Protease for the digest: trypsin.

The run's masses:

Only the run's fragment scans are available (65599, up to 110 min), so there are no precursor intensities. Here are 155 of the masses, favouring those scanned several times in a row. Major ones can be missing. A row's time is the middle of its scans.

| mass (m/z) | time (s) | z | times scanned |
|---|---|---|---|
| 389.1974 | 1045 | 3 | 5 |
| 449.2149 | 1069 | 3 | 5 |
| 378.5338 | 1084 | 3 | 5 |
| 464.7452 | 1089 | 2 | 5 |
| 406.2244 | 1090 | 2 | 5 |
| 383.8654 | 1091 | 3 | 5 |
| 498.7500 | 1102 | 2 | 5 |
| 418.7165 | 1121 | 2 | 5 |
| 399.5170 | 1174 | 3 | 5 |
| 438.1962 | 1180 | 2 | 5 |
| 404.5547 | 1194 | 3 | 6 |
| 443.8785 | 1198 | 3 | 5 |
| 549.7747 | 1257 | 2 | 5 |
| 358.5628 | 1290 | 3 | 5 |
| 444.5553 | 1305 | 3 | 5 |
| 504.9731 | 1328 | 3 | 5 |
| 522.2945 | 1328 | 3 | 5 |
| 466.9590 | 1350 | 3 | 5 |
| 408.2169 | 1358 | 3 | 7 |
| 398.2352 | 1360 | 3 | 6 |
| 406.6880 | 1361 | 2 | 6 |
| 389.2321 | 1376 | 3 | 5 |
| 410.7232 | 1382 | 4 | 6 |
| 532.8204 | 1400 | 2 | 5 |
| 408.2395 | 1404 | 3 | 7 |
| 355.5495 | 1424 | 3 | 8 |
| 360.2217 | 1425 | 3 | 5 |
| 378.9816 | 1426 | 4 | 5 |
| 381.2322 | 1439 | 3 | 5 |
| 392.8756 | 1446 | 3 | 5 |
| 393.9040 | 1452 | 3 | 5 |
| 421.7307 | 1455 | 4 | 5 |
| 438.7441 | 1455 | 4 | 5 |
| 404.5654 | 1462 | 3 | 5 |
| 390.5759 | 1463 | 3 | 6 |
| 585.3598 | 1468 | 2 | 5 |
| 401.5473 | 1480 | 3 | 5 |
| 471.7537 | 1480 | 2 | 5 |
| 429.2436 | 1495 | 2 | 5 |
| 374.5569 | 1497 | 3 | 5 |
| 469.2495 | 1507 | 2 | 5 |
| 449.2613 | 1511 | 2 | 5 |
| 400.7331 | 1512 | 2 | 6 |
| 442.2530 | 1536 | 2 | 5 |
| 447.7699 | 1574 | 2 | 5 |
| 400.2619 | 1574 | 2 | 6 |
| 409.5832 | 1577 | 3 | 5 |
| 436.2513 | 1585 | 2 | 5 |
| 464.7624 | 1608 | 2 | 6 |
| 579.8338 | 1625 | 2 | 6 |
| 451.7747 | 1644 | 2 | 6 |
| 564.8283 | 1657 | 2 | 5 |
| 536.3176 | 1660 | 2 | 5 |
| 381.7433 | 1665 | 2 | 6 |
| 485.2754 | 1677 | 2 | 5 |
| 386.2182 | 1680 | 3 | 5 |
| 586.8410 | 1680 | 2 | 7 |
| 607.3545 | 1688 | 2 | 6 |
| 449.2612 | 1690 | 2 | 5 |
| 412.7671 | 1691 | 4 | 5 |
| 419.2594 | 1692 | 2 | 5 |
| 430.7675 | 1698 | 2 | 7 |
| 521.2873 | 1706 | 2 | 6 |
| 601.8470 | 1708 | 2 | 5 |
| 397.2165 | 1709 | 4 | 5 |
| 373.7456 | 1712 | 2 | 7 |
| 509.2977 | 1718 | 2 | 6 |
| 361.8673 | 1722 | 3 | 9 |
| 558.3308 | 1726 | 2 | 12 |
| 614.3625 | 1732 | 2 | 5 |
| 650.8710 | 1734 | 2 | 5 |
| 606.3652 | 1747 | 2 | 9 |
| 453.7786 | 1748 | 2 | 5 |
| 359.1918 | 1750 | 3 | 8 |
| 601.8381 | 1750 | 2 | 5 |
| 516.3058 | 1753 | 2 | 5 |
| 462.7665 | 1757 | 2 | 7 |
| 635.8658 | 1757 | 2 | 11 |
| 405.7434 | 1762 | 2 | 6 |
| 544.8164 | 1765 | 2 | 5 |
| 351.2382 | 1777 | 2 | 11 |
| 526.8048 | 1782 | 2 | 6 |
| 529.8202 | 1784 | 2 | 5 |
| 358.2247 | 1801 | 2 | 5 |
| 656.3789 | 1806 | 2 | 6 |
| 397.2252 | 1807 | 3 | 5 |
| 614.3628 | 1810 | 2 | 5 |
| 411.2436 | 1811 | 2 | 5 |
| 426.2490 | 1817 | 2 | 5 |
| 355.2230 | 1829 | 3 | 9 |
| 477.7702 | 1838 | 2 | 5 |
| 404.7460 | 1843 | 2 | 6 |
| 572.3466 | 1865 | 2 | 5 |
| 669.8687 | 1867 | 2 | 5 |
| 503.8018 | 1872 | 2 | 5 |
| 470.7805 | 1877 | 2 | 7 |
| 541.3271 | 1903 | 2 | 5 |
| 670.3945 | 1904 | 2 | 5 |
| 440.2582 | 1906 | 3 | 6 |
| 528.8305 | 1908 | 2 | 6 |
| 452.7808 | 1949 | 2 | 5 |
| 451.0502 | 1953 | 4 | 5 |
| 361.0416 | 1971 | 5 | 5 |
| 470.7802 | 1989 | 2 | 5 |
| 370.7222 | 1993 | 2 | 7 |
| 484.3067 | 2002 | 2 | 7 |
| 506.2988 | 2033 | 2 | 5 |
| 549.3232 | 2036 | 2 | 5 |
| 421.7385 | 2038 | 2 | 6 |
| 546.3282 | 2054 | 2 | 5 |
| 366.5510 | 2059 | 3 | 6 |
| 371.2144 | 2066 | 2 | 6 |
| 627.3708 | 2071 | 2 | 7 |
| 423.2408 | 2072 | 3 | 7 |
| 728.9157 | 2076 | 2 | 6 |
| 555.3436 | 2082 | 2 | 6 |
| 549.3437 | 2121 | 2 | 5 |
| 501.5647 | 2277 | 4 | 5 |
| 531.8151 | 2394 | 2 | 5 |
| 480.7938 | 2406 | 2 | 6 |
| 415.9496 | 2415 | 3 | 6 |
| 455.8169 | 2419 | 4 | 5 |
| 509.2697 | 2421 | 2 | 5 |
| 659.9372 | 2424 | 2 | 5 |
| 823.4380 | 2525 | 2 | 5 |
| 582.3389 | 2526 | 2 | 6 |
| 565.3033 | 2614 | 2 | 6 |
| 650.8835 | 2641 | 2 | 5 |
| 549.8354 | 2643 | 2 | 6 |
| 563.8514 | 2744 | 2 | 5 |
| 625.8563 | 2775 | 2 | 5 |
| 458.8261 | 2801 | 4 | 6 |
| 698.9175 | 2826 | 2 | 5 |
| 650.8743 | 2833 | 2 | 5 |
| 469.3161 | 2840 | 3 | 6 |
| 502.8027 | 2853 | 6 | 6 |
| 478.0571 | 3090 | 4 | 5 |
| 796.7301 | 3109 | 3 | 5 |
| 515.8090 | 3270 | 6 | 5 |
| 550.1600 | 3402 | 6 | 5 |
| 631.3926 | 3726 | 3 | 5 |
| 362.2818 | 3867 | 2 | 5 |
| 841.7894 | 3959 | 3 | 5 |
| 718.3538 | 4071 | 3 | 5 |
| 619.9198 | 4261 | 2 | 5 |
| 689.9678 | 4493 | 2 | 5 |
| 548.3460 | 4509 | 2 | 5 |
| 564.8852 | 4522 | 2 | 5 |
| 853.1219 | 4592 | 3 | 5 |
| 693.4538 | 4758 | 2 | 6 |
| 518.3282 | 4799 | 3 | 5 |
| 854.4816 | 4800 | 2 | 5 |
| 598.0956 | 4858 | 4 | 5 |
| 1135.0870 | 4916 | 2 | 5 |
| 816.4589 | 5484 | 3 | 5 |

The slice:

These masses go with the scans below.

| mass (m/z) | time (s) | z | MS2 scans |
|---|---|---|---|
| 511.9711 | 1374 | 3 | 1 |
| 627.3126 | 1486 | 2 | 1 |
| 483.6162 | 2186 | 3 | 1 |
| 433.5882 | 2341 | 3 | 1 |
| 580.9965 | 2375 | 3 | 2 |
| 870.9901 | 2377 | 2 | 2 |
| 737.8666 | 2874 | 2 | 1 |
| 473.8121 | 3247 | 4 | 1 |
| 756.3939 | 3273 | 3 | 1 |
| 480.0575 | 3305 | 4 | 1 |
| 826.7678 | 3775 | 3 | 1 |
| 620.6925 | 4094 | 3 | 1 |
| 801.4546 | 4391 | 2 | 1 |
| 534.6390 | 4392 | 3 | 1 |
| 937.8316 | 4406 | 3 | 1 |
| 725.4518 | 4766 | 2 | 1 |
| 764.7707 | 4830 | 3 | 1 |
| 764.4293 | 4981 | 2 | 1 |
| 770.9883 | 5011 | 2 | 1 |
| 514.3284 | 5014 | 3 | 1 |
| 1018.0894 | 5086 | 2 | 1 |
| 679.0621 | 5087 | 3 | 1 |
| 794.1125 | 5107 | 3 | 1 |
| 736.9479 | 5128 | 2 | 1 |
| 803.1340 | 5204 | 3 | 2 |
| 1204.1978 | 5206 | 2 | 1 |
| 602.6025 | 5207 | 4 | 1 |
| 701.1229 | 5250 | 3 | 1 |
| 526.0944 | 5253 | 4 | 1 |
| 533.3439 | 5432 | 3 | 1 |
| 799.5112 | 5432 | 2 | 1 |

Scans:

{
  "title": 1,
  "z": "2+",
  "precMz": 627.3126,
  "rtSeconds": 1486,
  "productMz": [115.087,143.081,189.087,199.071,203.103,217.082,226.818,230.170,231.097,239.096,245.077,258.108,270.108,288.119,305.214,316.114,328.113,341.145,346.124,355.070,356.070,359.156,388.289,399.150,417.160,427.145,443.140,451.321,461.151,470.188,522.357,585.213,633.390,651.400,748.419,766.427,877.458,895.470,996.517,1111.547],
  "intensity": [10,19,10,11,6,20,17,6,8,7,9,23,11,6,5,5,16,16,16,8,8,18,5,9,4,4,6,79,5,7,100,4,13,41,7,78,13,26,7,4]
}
Annotation:
115.087: a(2)
143.081: b(2)
189.087: internal DT-CO
199.071: internal DT-H2O
203.103: internal TE-CO
217.082: internal DT
231.097: internal TE
245.077: internal ED
258.108: b(3)
270.108: internal ADT-H2O
288.119: internal ADT
305.214: intact tag
316.114: internal DEA
328.113: internal DTE-H2O
341.145: b(4)-H2O
346.124: internal DTE
359.156: b(4)
417.160: internal ADTE
451.321: y(1)
461.151: internal DTED
470.188: b(5)-H2O
522.357: y(2)
585.213: b(6)-H2O
633.390: y(3)-H2O
651.400: y(3)
748.419: y(4)-H2O
766.427: y(4)
877.458: y(5)-H2O
895.470: y(5)
996.517: y(6)
1111.547: y(7)
Proposed peptide: AADTEDEAK(tmtpro)
Probability correct: 0.99

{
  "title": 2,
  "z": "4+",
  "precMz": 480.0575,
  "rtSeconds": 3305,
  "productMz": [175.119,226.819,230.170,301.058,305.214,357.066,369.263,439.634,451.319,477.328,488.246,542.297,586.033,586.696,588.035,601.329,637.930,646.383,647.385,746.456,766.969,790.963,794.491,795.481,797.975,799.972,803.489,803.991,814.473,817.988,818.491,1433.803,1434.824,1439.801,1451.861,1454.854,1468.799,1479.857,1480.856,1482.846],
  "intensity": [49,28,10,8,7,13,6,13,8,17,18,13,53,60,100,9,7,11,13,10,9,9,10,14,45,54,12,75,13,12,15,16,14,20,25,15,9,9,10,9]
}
Annotation:
175.119: y(1)
305.214: intact tag
369.263: b(1) 2+
439.634: b(3) 3+
477.328: b(4) 3+
488.246: y(4)
601.329: y(5)
Proposed peptide: (tmtpro)-K(tmtpro)FK(tmtpro)LPTDR
Probability correct: 0.65
Other candidates: another sequence or form - 0.35

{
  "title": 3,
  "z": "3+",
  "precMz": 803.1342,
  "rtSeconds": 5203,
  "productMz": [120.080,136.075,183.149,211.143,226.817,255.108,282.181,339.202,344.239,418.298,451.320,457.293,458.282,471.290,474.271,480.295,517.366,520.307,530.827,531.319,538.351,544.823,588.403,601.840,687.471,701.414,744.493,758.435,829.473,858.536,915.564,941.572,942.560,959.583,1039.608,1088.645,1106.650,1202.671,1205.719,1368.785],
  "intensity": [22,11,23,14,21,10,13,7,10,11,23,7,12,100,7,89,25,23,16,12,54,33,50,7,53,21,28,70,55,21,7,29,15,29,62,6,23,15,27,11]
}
Annotation:
120.080: immonium F
136.075: immonium Y
183.149: internal PI-CO
211.143: internal PI
282.181: internal PIA
339.202: internal PIAG
418.298: b(1)
451.320: y(1)
517.366: b(2)
520.307: y(7) 2+
538.351: y(2)
588.403: b(3)
601.840: y(8) 2+
687.471: b(4)
701.414: y(3)
744.493: b(5)
758.435: y(4)
829.473: y(5)
858.536: b(6)
941.572: b(7)-H2O
942.560: y(6)
959.583: b(7)
1039.608: y(7)
1088.645: b(8)-H2O
1106.650: b(8)
1202.671: y(8)
1205.719: b(9)
1368.785: b(10)
Proposed peptide: (tmtpro)-LVAVGNTFVYPIAGYSK(tmtpro)
Probability correct: 0.99

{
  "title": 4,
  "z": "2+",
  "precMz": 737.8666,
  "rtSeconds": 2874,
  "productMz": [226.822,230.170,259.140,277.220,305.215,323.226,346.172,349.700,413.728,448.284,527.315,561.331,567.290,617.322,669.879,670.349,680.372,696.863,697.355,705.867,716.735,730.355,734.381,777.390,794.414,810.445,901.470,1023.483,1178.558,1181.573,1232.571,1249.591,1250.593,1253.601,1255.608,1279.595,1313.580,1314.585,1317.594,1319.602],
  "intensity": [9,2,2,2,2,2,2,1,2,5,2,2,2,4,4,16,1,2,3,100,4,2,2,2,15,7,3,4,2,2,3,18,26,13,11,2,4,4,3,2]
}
Annotation:
259.140: y(2)-NH3
305.215: intact tag
346.172: y(3)-NH3
567.290: y(5)
617.322: b(3)-CH4SO
680.372: y(6)
705.867: prec-CH4SO 2+
777.390: y(7)-NH3
794.414: y(7)
901.470: b(6)-CH4SO
1023.483: y(9)
1181.573: b(8)-H2O
Proposed peptide: (tmtpro)-M(ox)NDNLGFSTR
Probability correct: 0.90

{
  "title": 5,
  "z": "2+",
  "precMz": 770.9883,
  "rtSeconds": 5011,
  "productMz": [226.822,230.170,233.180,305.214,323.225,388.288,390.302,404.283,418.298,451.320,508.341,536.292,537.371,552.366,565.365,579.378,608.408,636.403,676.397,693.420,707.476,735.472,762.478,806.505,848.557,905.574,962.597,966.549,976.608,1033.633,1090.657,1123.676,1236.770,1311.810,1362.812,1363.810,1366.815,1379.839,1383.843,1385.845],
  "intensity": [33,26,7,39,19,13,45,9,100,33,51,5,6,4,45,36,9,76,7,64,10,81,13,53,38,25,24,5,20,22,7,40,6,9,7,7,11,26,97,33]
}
Annotation:
305.214: intact tag
390.302: a(1)
418.298: b(1)
451.320: y(1)
508.341: y(2)
537.371: a(2)
565.365: b(2)
579.378: y(3)
608.408: a(3)
636.403: b(3)
676.397: y(4)-NH3
693.420: y(4)
707.476: a(4)
735.472: b(4)
762.478: prec-NH3 2+
806.505: y(5)
848.557: b(5)
905.574: y(6)
962.597: b(6)
976.608: y(7)
1033.633: b(7)
1090.657: b(8)
1123.676: y(8)
Proposed peptide: (tmtpro)-IFAVINAGK(tmtpro)
Probability correct: 0.99

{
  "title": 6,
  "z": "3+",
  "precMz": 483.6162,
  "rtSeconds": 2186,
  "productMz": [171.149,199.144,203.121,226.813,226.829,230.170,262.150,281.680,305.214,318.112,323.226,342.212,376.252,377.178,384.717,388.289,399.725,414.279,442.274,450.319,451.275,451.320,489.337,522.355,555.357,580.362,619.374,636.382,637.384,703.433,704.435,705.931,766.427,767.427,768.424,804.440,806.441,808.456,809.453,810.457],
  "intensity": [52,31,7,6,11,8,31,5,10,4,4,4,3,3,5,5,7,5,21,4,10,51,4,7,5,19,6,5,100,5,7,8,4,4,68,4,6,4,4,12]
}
Annotation:
305.214: intact tag
342.212: b(3) 2+
399.725: b(4) 2+
414.279: a(1)
442.274: b(1)
451.320: y(1)
522.355: y(2)
555.357: b(2)
766.427: y(4)
Proposed peptide: (tmtpro)-HLQDEAK(tmtpro)
Probability correct: 0.90

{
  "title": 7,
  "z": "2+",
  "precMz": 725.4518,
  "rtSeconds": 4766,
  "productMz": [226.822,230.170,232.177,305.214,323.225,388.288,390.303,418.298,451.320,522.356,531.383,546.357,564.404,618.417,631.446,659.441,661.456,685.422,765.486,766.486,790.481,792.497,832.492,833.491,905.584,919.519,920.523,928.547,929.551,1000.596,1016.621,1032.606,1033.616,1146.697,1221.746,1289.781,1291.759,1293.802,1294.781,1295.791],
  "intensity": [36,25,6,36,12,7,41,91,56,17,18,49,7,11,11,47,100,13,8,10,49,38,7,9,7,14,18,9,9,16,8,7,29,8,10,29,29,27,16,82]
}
Annotation:
305.214: intact tag
390.303: a(1)
418.298: b(1)
451.320: y(1)
522.356: y(2)
531.383: b(2)
618.417: b(3)
685.422: y(3)
765.486: b(4)
832.492: y(4)
919.519: y(5)
928.547: b(5)
929.551: b(5) iso1
1032.606: y(6)
Proposed peptide: (tmtpro)-IISFYAK(tmtpro)
Probability correct: 0.99

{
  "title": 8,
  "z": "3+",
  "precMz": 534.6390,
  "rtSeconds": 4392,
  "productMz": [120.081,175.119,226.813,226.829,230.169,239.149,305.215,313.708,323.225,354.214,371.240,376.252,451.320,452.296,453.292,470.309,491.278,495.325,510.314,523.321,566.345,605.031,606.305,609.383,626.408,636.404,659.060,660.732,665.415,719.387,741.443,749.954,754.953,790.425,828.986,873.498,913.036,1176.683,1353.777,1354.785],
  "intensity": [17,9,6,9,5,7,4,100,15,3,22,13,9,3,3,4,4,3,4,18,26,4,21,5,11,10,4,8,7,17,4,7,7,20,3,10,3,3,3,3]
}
Annotation:
120.081: immonium F
305.215: intact tag
451.320: y(1)
566.345: y(2)
606.305: b(3)
665.415: y(3)
719.387: b(4)
790.425: b(5)
Proposed peptide: (tmtpro)-DDALAFVDK(tmtpro)
Probability correct: 0.98

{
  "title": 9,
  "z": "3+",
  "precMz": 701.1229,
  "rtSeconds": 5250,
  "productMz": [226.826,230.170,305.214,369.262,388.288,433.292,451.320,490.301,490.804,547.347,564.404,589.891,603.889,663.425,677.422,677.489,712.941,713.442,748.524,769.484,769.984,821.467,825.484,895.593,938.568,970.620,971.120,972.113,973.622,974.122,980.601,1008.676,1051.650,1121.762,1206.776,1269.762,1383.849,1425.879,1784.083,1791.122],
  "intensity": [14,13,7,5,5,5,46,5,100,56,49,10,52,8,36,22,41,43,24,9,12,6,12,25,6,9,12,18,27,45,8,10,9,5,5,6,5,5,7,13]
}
Annotation:
305.214: intact tag
369.262: b(1) 2+
433.292: b(2) 2+
451.320: y(1)
490.804: b(3) 2+
547.347: b(4) 2+
564.404: y(2)
603.889: b(5) 2+
677.422: b(6) 2+
677.489: y(3)
712.941: b(7) 2+
713.442: b(7) 2+ iso1
748.524: y(4)
769.484: b(8) 2+
769.984: b(8) 2+ iso1
895.593: y(5)
980.601: b(3)
1008.676: y(6)
1121.762: y(7)
1206.776: b(5)
Proposed peptide: (tmtpro)-K(tmtpro)QDIIFAILK(tmtpro)
Probability correct: 0.99

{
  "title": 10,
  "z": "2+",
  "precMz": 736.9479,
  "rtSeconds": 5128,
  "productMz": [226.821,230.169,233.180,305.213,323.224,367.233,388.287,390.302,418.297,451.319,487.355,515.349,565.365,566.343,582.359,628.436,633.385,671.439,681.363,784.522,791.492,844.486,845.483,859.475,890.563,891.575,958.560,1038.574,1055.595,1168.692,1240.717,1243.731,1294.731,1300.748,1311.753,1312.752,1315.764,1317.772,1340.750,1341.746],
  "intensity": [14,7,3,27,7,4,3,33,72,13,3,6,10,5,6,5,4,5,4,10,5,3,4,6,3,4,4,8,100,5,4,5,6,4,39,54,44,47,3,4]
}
Annotation:
305.213: intact tag
367.233: internal PVGL
390.302: a(1)
418.297: b(1)
487.355: a(2)
515.349: b(2)
671.439: b(4)
784.522: b(5)
859.475: y(7)
1038.574: y(9)-NH3
1055.595: y(9)
Proposed peptide: (tmtpro)-IPVGLWQSIR
Probability correct: 0.70
Other candidates: another sequence or form - 0.30

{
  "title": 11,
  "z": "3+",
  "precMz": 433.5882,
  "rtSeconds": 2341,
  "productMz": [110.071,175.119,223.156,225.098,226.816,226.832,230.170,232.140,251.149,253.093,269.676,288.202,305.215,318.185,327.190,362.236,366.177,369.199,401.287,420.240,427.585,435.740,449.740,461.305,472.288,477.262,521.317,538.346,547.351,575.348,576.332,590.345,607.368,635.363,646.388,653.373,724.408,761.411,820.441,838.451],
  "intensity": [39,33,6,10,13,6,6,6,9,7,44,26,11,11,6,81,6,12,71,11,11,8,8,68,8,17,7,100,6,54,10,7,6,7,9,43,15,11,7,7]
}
Annotation:
110.071: immonium H
175.119: y(1)
223.156: internal HI-CO
225.098: internal N(deam)H-CO
251.149: internal HI
253.093: internal N(deam)H
269.676: y(4) 2+
288.202: y(2)
305.215: intact tag
327.190: y(5) 2+
362.236: b(1)
366.177: internal N(deam)HI
401.287: y(3)
427.585: prec-H2O 3+
449.740: b(6) 2+
461.305: b(2)
521.317: y(4)-NH3
538.346: y(4)
547.351: a(3)
575.348: b(3)
646.388: b(4)
653.373: y(5)
724.408: y(6)
761.411: b(5)
838.451: y(7)
Proposed peptide: (tmtpro)-GVNAN(deam)HIIR
Probability correct: 0.99

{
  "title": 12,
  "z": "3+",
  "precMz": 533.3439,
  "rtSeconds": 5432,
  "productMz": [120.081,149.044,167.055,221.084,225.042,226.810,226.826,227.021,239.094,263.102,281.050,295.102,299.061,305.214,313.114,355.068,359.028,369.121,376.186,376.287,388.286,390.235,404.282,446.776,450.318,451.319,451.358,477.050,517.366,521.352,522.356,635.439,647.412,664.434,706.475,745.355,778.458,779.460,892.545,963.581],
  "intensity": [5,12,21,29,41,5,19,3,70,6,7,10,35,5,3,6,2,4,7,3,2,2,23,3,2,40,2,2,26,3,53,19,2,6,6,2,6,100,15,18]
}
Annotation:
120.081: immonium F
263.102: internal FD
305.214: intact tag
376.186: internal LFD
376.287: a(1)
404.282: b(1)
451.319: y(1)
517.366: b(2)
522.356: y(2)
635.439: y(3)
664.434: b(3)
706.475: y(4)
779.460: b(4)
892.545: b(5)
963.581: b(6)
Proposed peptide: (tmtpro)-VLFDLALAK(tmtpro)
Probability correct: 0.99

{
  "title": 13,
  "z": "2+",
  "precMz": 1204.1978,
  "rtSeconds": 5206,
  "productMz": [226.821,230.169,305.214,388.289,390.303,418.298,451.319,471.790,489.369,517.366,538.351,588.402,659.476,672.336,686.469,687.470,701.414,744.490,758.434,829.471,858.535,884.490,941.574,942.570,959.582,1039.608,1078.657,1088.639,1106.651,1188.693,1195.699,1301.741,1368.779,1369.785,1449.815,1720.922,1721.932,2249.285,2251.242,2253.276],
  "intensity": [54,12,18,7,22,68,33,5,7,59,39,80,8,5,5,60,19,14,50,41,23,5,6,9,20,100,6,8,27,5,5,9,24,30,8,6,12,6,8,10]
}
The same neutral mass as scan 3, in a different charge state and at about the same time. Shared peaks include that scan's b(8), b(10), y(1), y(2), y(3), y(4), y(5) and y(7).
Annotation:
305.214: intact tag
390.303: a(1)
418.298: b(1)
451.319: y(1)
489.369: a(2)
517.366: b(2)
538.351: y(2)
588.402: b(3)
659.476: a(4)
687.470: b(4)
701.414: y(3)
744.490: b(5)
758.434: y(4)
829.471: y(5)
858.535: b(6)
941.574: b(7)-H2O
959.582: b(7)
1039.608: y(7)
1078.657: a(8)
1088.639: b(8)-H2O
1106.651: b(8)
1188.693: b(9)-NH3
1301.741: y(9)
1368.779: b(10)
1369.785: b(10) iso1
1720.922: y(13)
1721.932: y(13) iso1
Proposed peptide: (tmtpro)-LVAVGNTFVYPIAGYSK(tmtpro)
Probability correct: 0.99

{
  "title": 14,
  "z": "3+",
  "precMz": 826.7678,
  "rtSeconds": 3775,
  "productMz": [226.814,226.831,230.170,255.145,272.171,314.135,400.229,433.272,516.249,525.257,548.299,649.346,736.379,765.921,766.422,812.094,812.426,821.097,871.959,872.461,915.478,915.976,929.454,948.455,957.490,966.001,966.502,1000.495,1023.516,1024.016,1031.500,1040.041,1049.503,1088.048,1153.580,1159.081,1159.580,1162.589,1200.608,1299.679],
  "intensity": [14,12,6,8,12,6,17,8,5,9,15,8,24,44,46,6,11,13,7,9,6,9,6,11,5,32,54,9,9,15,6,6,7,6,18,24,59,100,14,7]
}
Annotation:
255.145: y(2)-NH3
272.171: y(2)
314.135: internal PDT
400.229: y(3)
433.272: b(1)
548.299: b(2)
649.346: b(3)
736.379: b(4)
765.921: y(13) 2+
766.422: y(13) 2+ iso1
821.097: prec-NH3 3+
871.959: y(15) 2+
872.461: y(15) 2+ iso1
915.478: y(16) 2+
915.976: y(16) 2+ iso1
929.454: y(7)-NH3
948.455: b(6)
957.490: y(17)-NH3 2+
966.001: y(17) 2+
966.502: b(15)-H2O 2+
1000.495: y(8)-NH3
1023.516: y(18) 2+
1024.016: y(18) 2+ iso1
1031.500: b(7)-H2O
1040.041: b(16) 2+
1049.503: b(7)
1162.589: b(8)
1200.608: y(10)-NH3
1299.679: y(11)-NH3
Proposed peptide: (tmtpro)-QDTSPDTLVVTANRFEQPR
Probability correct: 0.99

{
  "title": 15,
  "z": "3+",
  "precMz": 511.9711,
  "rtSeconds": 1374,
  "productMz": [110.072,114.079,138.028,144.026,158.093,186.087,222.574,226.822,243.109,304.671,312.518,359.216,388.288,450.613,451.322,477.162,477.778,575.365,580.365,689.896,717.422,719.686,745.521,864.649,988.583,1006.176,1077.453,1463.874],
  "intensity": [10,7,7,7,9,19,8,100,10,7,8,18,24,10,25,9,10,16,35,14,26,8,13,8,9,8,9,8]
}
Annotation:
110.072: immonium H
158.093: a(2)
186.087: b(2)
243.109: b(3)
359.216: y(3) 2+
451.322: y(1)
477.778: b(7) 2+
575.365: y(4) 2+
580.365: y(2)
717.422: y(3)
Proposed peptide: NAGAAK(tmtpro)HEK(tmtpro)
Probability correct: 0.99

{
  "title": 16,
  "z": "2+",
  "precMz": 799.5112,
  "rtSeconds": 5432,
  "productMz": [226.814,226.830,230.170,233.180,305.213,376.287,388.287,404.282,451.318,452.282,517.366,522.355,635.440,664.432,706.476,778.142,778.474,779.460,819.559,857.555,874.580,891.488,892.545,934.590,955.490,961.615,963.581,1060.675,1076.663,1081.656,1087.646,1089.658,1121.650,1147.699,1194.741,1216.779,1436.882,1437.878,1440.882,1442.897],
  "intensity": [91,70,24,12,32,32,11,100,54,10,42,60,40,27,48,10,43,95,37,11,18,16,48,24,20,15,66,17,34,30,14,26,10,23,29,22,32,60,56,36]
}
The same neutral mass as scan 12, in a different charge state and at about the same time. Shared peaks include that scan's b(3), b(4), b(5), b(6), y(1), y(2), y(3) and y(4).
Annotation:
305.213: intact tag
376.287: a(1)
404.282: b(1)
451.318: y(1)
517.366: b(2)
522.355: y(2)
635.440: y(3)
664.432: b(3)
706.476: y(4)
779.460: b(4)
819.559: y(5)
892.545: b(5)
934.590: y(6)
963.581: b(6)
1076.663: b(7)
1081.656: y(7)
1147.699: b(8)
1194.741: y(8)
Proposed peptide: (tmtpro)-VLFDLALAK(tmtpro)
Probability correct: 0.99

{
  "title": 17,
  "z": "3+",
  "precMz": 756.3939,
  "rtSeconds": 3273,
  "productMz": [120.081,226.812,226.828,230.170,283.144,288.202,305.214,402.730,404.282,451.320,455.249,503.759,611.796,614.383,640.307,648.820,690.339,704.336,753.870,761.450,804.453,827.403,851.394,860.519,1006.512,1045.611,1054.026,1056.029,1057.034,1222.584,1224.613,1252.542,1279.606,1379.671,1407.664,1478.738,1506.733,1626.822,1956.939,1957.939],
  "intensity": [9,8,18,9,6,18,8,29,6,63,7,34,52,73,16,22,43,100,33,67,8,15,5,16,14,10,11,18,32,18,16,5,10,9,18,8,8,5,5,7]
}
Annotation:
120.081: immonium F
305.214: intact tag
402.730: b(4) 2+
404.282: b(1)
451.320: y(1)
503.759: b(6) 2+
611.796: b(8) 2+
614.383: y(2)
640.307: b(9) 2+
704.336: b(10) 2+
753.870: b(11) 2+
761.450: y(3)
804.453: b(4)
827.403: b(12) 2+
860.519: y(4)
1006.512: b(6)
1222.584: b(8)
1279.606: b(9)
1379.671: a(10)
1407.664: b(10)
1478.738: a(11)
1506.733: b(11)
Proposed peptide: (tmtpro)-VREDSDTDGQVFYK(tmtpro)
Probability correct: 0.90

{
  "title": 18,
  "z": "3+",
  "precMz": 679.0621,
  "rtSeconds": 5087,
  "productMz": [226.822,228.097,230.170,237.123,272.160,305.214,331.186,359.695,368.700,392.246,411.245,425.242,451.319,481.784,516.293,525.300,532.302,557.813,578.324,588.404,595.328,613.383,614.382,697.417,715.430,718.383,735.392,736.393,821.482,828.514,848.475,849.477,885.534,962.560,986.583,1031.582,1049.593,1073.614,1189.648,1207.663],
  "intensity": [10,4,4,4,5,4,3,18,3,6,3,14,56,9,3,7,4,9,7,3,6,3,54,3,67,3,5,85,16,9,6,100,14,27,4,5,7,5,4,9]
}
Annotation:
272.160: internal TGL
305.214: intact tag
392.246: b(1)
451.319: y(1)
578.324: b(2)
614.382: y(2)
697.417: y(3)-H2O
715.430: y(3)
718.383: b(4)-H2O
736.393: b(4)
821.482: a(5)
828.514: y(4)
849.477: b(5)
885.534: y(5)
962.560: b(6)
986.583: y(6)
1031.582: b(7)-H2O
1049.593: b(7)
1073.614: y(7)
1189.648: b(9)-H2O
1207.663: b(9)
Proposed peptide: (tmtpro)-SWTGLISTGITYK(tmtpro)
Probability correct: 0.99

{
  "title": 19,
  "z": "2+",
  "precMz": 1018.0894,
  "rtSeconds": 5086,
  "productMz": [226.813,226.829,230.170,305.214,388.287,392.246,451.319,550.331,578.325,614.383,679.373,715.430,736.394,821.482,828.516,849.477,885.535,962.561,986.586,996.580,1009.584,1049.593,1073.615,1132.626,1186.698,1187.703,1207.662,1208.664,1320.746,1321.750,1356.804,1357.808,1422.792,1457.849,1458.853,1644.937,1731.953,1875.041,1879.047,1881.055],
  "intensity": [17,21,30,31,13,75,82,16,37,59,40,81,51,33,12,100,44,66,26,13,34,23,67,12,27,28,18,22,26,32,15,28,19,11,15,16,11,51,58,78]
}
The same neutral mass as scan 18, in a different charge state and at about the same time. Recurring here: that scan's b(9), y(1), y(2), y(3), y(4), y(5), y(6) and y(7).
Annotation:
305.214: intact tag
392.246: b(1)
451.319: y(1)
550.331: a(2)
578.325: b(2)
614.383: y(2)
679.373: b(3)
715.430: y(3)
736.394: b(4)
821.482: a(5)
828.516: y(4)
849.477: b(5)
885.535: y(5)
962.561: b(6)
986.586: y(6)
1009.584: prec-NH3 2+
1049.593: b(7)
1073.615: y(7)
1132.626: b(8)-H2O
1186.698: y(8)
1187.703: y(8) iso1
1207.662: b(9)
1208.664: b(9) iso1
1320.746: b(10)
1321.750: b(10) iso1
1356.804: y(10)
1457.849: y(11)
1458.853: y(11) iso1
Proposed peptide: (tmtpro)-SWTGLISTGITYK(tmtpro)
Probability correct: 0.99

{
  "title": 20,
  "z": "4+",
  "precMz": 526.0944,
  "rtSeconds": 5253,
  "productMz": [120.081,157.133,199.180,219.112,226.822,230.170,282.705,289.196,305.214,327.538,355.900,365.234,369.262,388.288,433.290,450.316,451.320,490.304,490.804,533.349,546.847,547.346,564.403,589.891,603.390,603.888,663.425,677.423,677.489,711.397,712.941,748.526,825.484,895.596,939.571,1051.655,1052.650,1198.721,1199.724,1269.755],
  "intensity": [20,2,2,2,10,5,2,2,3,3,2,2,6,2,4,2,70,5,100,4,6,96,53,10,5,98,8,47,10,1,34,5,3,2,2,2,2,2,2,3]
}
The same neutral mass as scan 9, at another charge and at about the same time. The peaks in common include that scan's b(5) 2+, b(6) 2+, b(7) 2+, y(1), y(2), y(3), y(4) and y(5).
Annotation:
120.081: immonium F
219.112: internal FA
282.705: y(2) 2+
305.214: intact tag
369.262: b(1) 2+
433.290: b(2) 2+
451.320: y(1)
490.804: b(3) 2+
547.346: b(4) 2+
564.403: y(2)
603.888: b(5) 2+
677.423: b(6) 2+
677.489: y(3)
712.941: b(7) 2+
748.526: y(4)
895.596: y(5)
Proposed peptide: (tmtpro)-K(tmtpro)QDIIFAILK(tmtpro)
Probability correct: 0.99

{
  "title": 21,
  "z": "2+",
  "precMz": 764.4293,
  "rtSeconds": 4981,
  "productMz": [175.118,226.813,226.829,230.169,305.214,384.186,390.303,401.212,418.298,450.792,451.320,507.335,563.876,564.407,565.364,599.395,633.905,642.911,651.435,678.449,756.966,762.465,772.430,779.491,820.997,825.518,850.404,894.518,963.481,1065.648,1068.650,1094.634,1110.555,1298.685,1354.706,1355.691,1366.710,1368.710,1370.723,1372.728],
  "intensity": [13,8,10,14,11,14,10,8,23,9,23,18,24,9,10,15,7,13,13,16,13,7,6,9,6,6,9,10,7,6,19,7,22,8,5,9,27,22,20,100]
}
Annotation:
175.118: y(1)
305.214: intact tag
384.186: y(3)-NH3
390.303: a(1)
401.212: y(3)
418.298: b(1)
565.364: b(2)
678.449: b(3)
825.518: b(4)
850.404: y(7)
963.481: y(8)
1110.555: y(9)
Proposed peptide: (tmtpro)-LFIFSSQPER
Probability correct: 0.99
Likely interfering peptide: (tmtpro)-K(tmtpro)YLLASLDQSLK(tmtpro), 3+, precursor 764.48. Ions: y(1) 451.320, y(3) 651.435, y(4) 779.491, y(5) 894.518, y(7) 1094.634

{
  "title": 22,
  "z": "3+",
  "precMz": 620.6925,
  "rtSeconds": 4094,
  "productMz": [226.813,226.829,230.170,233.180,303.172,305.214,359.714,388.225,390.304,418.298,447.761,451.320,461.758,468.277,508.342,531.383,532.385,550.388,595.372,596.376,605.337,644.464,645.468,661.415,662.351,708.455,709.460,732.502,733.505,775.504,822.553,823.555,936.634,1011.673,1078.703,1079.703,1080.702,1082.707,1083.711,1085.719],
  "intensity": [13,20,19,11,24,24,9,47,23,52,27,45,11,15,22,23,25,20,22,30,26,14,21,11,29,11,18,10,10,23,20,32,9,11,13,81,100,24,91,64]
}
Annotation:
303.172: b(2) 2+
305.214: intact tag
359.714: b(3) 2+
388.225: b(4) 2+
451.320: y(1)
461.758: b(5) 2+
468.277: b(1)
550.388: y(2)
605.337: b(2)
661.415: y(3)-NH3
775.504: y(4)
Proposed peptide: (tmtpro)-YHLGFYPQVK(tmtpro)
Probability correct: 0.99

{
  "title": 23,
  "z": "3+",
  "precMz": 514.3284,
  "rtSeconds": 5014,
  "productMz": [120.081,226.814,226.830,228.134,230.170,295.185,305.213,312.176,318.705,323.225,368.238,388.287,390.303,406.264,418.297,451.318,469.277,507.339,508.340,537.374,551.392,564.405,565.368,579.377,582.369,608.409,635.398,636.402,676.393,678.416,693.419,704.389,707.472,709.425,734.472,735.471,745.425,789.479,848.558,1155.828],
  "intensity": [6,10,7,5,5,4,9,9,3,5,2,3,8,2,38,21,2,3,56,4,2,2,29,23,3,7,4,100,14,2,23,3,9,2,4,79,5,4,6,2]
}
Same neutral mass as scan 5, in a different charge state and at about the same time. Recurring here: scan 5's b(2), b(3), b(4), b(5), y(1), y(2), y(3) and y(4).
Annotation:
120.081: immonium F
228.134: internal IN
305.213: intact tag
390.303: a(1)
418.297: b(1)
451.318: y(1)
508.340: y(2)
537.374: a(2)
565.368: b(2)
579.377: y(3)
608.409: a(3)
636.402: b(3)
676.393: y(4)-NH3
693.419: y(4)
707.472: a(4)
735.471: b(4)
789.479: y(5)-NH3
848.558: b(5)
Proposed peptide: (tmtpro)-IFAVINAGK(tmtpro)
Probability correct: 0.99

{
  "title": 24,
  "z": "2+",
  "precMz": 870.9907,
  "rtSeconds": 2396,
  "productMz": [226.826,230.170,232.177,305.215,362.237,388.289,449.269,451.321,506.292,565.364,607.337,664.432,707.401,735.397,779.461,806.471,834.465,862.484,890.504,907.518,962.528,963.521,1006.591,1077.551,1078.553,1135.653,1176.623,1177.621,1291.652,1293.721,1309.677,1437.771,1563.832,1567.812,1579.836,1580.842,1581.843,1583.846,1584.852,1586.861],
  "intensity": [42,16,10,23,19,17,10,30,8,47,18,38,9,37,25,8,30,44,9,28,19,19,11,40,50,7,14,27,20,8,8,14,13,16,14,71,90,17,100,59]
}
Annotation:
305.215: intact tag
362.237: b(1)
449.269: b(2)
451.321: y(1)
506.292: b(3)
565.364: y(2)
607.337: b(4)
664.432: y(3)
707.401: a(5)
735.397: b(5)
779.461: y(4)
806.471: a(6)
834.465: b(6)
862.484: prec-NH3 2+
907.518: y(5)
962.528: b(7)
1006.591: y(6)
1077.551: b(8)
1078.553: b(8) iso1
1176.623: b(9)
Proposed peptide: (tmtpro)-GSGTQVQDVNK(tmtpro)
Probability correct: 0.99

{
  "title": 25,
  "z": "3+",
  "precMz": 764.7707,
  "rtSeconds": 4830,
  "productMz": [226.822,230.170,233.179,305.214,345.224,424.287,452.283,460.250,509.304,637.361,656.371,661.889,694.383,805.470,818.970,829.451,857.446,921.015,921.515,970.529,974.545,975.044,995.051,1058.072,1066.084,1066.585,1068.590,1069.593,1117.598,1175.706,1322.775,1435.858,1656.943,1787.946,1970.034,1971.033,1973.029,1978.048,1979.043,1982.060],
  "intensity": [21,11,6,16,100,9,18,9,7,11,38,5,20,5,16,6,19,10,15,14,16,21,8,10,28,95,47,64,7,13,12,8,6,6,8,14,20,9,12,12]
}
Annotation:
305.214: intact tag
345.224: y(3)
424.287: a(1)
452.283: b(1)
460.250: y(4)
509.304: b(2)
637.361: b(3)
656.371: y(6)
661.889: y(9) 2+
694.383: b(4)
818.970: b(9) 2+
829.451: a(5)
857.446: b(5)
921.015: y(14) 2+
921.515: y(14) 2+ iso1
970.529: b(6)
974.545: b(12) 2+
975.044: b(12) 2+ iso1
1117.598: b(7)
1175.706: y(8)
1322.775: y(9)
1435.858: y(10)
Proposed peptide: (tmtpro)-FGQGYLFSK(tmtpro)PVDLGR
Probability correct: 0.99

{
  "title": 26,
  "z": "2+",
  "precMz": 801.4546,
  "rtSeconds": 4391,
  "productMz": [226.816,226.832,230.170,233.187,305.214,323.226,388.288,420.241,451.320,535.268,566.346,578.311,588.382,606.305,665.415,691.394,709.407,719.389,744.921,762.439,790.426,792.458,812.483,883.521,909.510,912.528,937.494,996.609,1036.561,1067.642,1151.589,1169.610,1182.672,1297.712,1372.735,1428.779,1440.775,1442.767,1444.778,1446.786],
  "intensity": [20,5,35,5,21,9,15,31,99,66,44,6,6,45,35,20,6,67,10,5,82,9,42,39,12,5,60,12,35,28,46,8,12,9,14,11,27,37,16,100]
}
The same neutral mass as scan 8, at another charge and at about the same time. Recurring here: that scan's b(3), b(4), b(5), y(1), y(2) and y(3).
Annotation:
305.214: intact tag
420.241: b(1)
451.320: y(1)
535.268: b(2)
566.346: y(2)
578.311: a(3)
606.305: b(3)
665.415: y(3)
691.394: a(4)
719.389: b(4)
790.426: b(5)
812.483: y(4)
883.521: y(5)
937.494: b(6)
996.609: y(6)
1036.561: b(7)
1067.642: y(7)
1151.589: b(8)
1182.672: y(8)
Proposed peptide: (tmtpro)-DDALAFVDK(tmtpro)
Probability correct: 0.99

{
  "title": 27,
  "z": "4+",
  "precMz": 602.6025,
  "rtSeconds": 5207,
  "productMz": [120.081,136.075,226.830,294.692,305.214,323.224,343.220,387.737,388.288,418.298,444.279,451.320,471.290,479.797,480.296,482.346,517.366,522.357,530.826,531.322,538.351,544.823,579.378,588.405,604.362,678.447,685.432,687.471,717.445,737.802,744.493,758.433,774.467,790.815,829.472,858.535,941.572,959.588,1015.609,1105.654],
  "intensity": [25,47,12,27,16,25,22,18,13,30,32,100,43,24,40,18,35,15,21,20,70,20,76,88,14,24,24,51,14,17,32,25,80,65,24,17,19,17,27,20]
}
Same neutral mass as scan 3, in a different charge state and at about the same time. The peaks in common include scan 3's b(4), b(5), b(6), b(7), y(1), y(2), y(4) and y(5).
Annotation:
120.081: immonium F
136.075: immonium Y
305.214: intact tag
418.298: b(1)
451.320: y(1)
517.366: b(2)
538.351: y(2)
588.405: b(3)
687.471: b(4)
744.493: b(5)
758.433: y(4)
829.472: y(5)
858.535: b(6)
941.572: b(7)-H2O
959.588: b(7)
Proposed peptide: (tmtpro)-LVAVGNTFVYPIAGYSK(tmtpro)
Probability correct: 0.99

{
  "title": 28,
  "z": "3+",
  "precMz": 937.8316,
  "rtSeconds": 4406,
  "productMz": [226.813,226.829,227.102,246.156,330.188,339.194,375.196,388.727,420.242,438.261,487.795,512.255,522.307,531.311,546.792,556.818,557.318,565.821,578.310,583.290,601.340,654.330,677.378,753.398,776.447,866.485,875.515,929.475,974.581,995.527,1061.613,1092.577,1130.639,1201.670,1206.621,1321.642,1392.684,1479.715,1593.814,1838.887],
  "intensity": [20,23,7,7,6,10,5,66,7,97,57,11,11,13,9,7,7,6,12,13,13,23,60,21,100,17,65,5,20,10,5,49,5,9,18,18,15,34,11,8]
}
Annotation:
227.102: internal PE
246.156: y(2)
375.196: y(3)
420.242: b(1)
512.255: y(4)
546.792: y(10) 2+
578.310: b(3)
583.290: y(5)
654.330: y(6)
677.378: b(4)
753.398: y(7)
776.447: b(5)
866.485: y(8)
875.515: b(6)
974.581: b(7)
995.527: y(9)
1061.613: b(8)
1092.577: y(10)
1130.639: b(9)-H2O
1201.670: b(10)-H2O
1206.621: y(11)
1321.642: y(12)
1392.684: y(13)
1479.715: y(14)
Proposed peptide: (tmtpro)-DASVVVVSSAISADNPEIVAAHEAR
Probability correct: 0.99

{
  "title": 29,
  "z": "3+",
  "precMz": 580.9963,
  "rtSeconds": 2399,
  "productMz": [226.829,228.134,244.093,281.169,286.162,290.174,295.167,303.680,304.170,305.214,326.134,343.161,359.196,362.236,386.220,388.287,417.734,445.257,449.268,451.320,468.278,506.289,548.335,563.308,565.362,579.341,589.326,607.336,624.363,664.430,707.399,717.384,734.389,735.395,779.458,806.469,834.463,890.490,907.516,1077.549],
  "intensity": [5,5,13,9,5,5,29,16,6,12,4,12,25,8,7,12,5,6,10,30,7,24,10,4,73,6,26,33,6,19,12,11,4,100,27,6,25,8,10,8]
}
The same neutral mass as scan 24, at another charge and at about the same time. Recurring here: that scan's b(5), b(6), b(8), y(1), y(2), y(3), y(4) and y(5).
Annotation:
228.134: internal QV
244.093: internal QD
305.214: intact tag
343.161: internal VQD
362.236: b(1)
445.257: y(5)-H2O 2+
449.268: b(2)
451.320: y(1)
506.289: b(3)
548.335: y(2)-NH3
565.362: y(2)
579.341: a(4)
589.326: b(4)-H2O
607.336: b(4)
664.430: y(3)
707.399: a(5)
717.384: b(5)-H2O
735.395: b(5)
779.458: y(4)
806.469: a(6)
834.463: b(6)
890.490: y(5)-NH3
907.516: y(5)
1077.549: b(8)
Proposed peptide: (tmtpro)-GSGTQVQDVNK(tmtpro)
Probability correct: 0.99

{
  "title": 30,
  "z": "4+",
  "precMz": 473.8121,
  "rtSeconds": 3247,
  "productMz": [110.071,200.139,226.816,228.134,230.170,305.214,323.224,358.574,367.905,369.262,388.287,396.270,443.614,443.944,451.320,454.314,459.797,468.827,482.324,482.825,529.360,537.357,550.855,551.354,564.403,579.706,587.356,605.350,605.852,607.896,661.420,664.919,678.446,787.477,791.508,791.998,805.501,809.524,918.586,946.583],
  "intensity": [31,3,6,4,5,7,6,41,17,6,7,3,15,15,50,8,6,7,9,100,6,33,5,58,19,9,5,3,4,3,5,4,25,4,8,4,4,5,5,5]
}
Annotation:
110.071: immonium H
200.139: internal LN-CO
228.134: internal LN
305.214: intact tag
367.905: b(5) 3+
369.262: b(1) 2+
396.270: y(4) 2+
443.614: b(7) 3+
451.320: y(1)
454.314: b(3) 2+
482.825: b(4) 2+
551.354: b(5) 2+
564.403: y(2)
607.896: b(6) 2+
661.420: y(3)-NH3
664.919: b(7) 2+
678.446: y(3)
Proposed peptide: (tmtpro)-K(tmtpro)LGGHLNIK(tmtpro)
Probability correct: 0.99

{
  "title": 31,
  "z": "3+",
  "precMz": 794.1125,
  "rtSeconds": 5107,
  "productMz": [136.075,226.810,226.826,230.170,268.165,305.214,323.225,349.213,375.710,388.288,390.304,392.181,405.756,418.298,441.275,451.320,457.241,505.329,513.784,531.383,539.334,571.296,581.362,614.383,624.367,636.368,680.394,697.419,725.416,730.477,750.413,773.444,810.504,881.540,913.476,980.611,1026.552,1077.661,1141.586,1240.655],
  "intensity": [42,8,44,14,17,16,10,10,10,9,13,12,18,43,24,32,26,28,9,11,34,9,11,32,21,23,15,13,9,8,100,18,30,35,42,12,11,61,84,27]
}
Annotation:
136.075: immonium Y
268.165: internal PVA
305.214: intact tag
392.181: internal YLD
451.320: y(1)
505.329: b(2)
614.383: y(2)
636.368: b(3)
725.416: y(10)-NH3 2+
750.413: b(4)
913.476: b(5)
1026.552: b(6)
1141.586: b(7)
Proposed peptide: (tmtpro)-VTMNYLDIPVALMYK(tmtpro) isolated at M+1
Probability correct: 0.99

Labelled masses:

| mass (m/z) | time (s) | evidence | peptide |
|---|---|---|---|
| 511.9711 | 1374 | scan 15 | NAGAAK(tmtpro)HEK(tmtpro) |
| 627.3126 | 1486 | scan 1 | AADTEDEAK(tmtpro) |
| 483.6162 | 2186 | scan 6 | (tmtpro)-HLQDEAK(tmtpro) |
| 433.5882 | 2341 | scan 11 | (tmtpro)-GVNAN(deam)HIIR |
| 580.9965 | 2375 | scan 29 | (tmtpro)-GSGTQVQDVNK(tmtpro) |
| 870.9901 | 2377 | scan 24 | (tmtpro)-GSGTQVQDVNK(tmtpro) |
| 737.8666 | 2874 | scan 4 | (tmtpro)-M(ox)NDNLGFSTR |
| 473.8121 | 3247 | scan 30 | (tmtpro)-K(tmtpro)LGGHLNIK(tmtpro) |
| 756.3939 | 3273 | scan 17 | (tmtpro)-VREDSDTDGQVFYK(tmtpro) |
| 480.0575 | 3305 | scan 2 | (tmtpro)-K(tmtpro)FK(tmtpro)LPTDR (uncertain) |
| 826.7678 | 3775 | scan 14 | (tmtpro)-QDTSPDTLVVTANRFEQPR |
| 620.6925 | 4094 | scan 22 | (tmtpro)-YHLGFYPQVK(tmtpro) |
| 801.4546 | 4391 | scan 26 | (tmtpro)-DDALAFVDK(tmtpro) |
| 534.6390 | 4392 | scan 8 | (tmtpro)-DDALAFVDK(tmtpro) |
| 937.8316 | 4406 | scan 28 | (tmtpro)-DASVVVVSSAISADNPEIVAAHEAR |
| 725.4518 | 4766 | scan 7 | (tmtpro)-IISFYAK(tmtpro) |
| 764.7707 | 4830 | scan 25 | (tmtpro)-FGQGYLFSK(tmtpro)PVDLGR |
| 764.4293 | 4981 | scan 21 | (tmtpro)-LFIFSSQPER |
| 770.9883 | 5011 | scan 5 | (tmtpro)-IFAVINAGK(tmtpro) |
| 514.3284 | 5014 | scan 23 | (tmtpro)-IFAVINAGK(tmtpro) |
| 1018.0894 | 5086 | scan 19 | (tmtpro)-SWTGLISTGITYK(tmtpro) |
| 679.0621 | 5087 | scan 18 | (tmtpro)-SWTGLISTGITYK(tmtpro) |
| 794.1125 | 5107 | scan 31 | (tmtpro)-VTMNYLDIPVALMYK(tmtpro) isolated at M+1 |
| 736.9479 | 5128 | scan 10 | (tmtpro)-IPVGLWQSIR (uncertain) |
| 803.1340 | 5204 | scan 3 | (tmtpro)-LVAVGNTFVYPIAGYSK(tmtpro) |
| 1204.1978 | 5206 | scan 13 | (tmtpro)-LVAVGNTFVYPIAGYSK(tmtpro) |
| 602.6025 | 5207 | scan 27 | (tmtpro)-LVAVGNTFVYPIAGYSK(tmtpro) |
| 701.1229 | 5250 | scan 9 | (tmtpro)-K(tmtpro)QDIIFAILK(tmtpro) |
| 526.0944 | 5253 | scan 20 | (tmtpro)-K(tmtpro)QDIIFAILK(tmtpro) |
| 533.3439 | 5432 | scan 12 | (tmtpro)-VLFDLALAK(tmtpro) |
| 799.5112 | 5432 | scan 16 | (tmtpro)-VLFDLALAK(tmtpro) |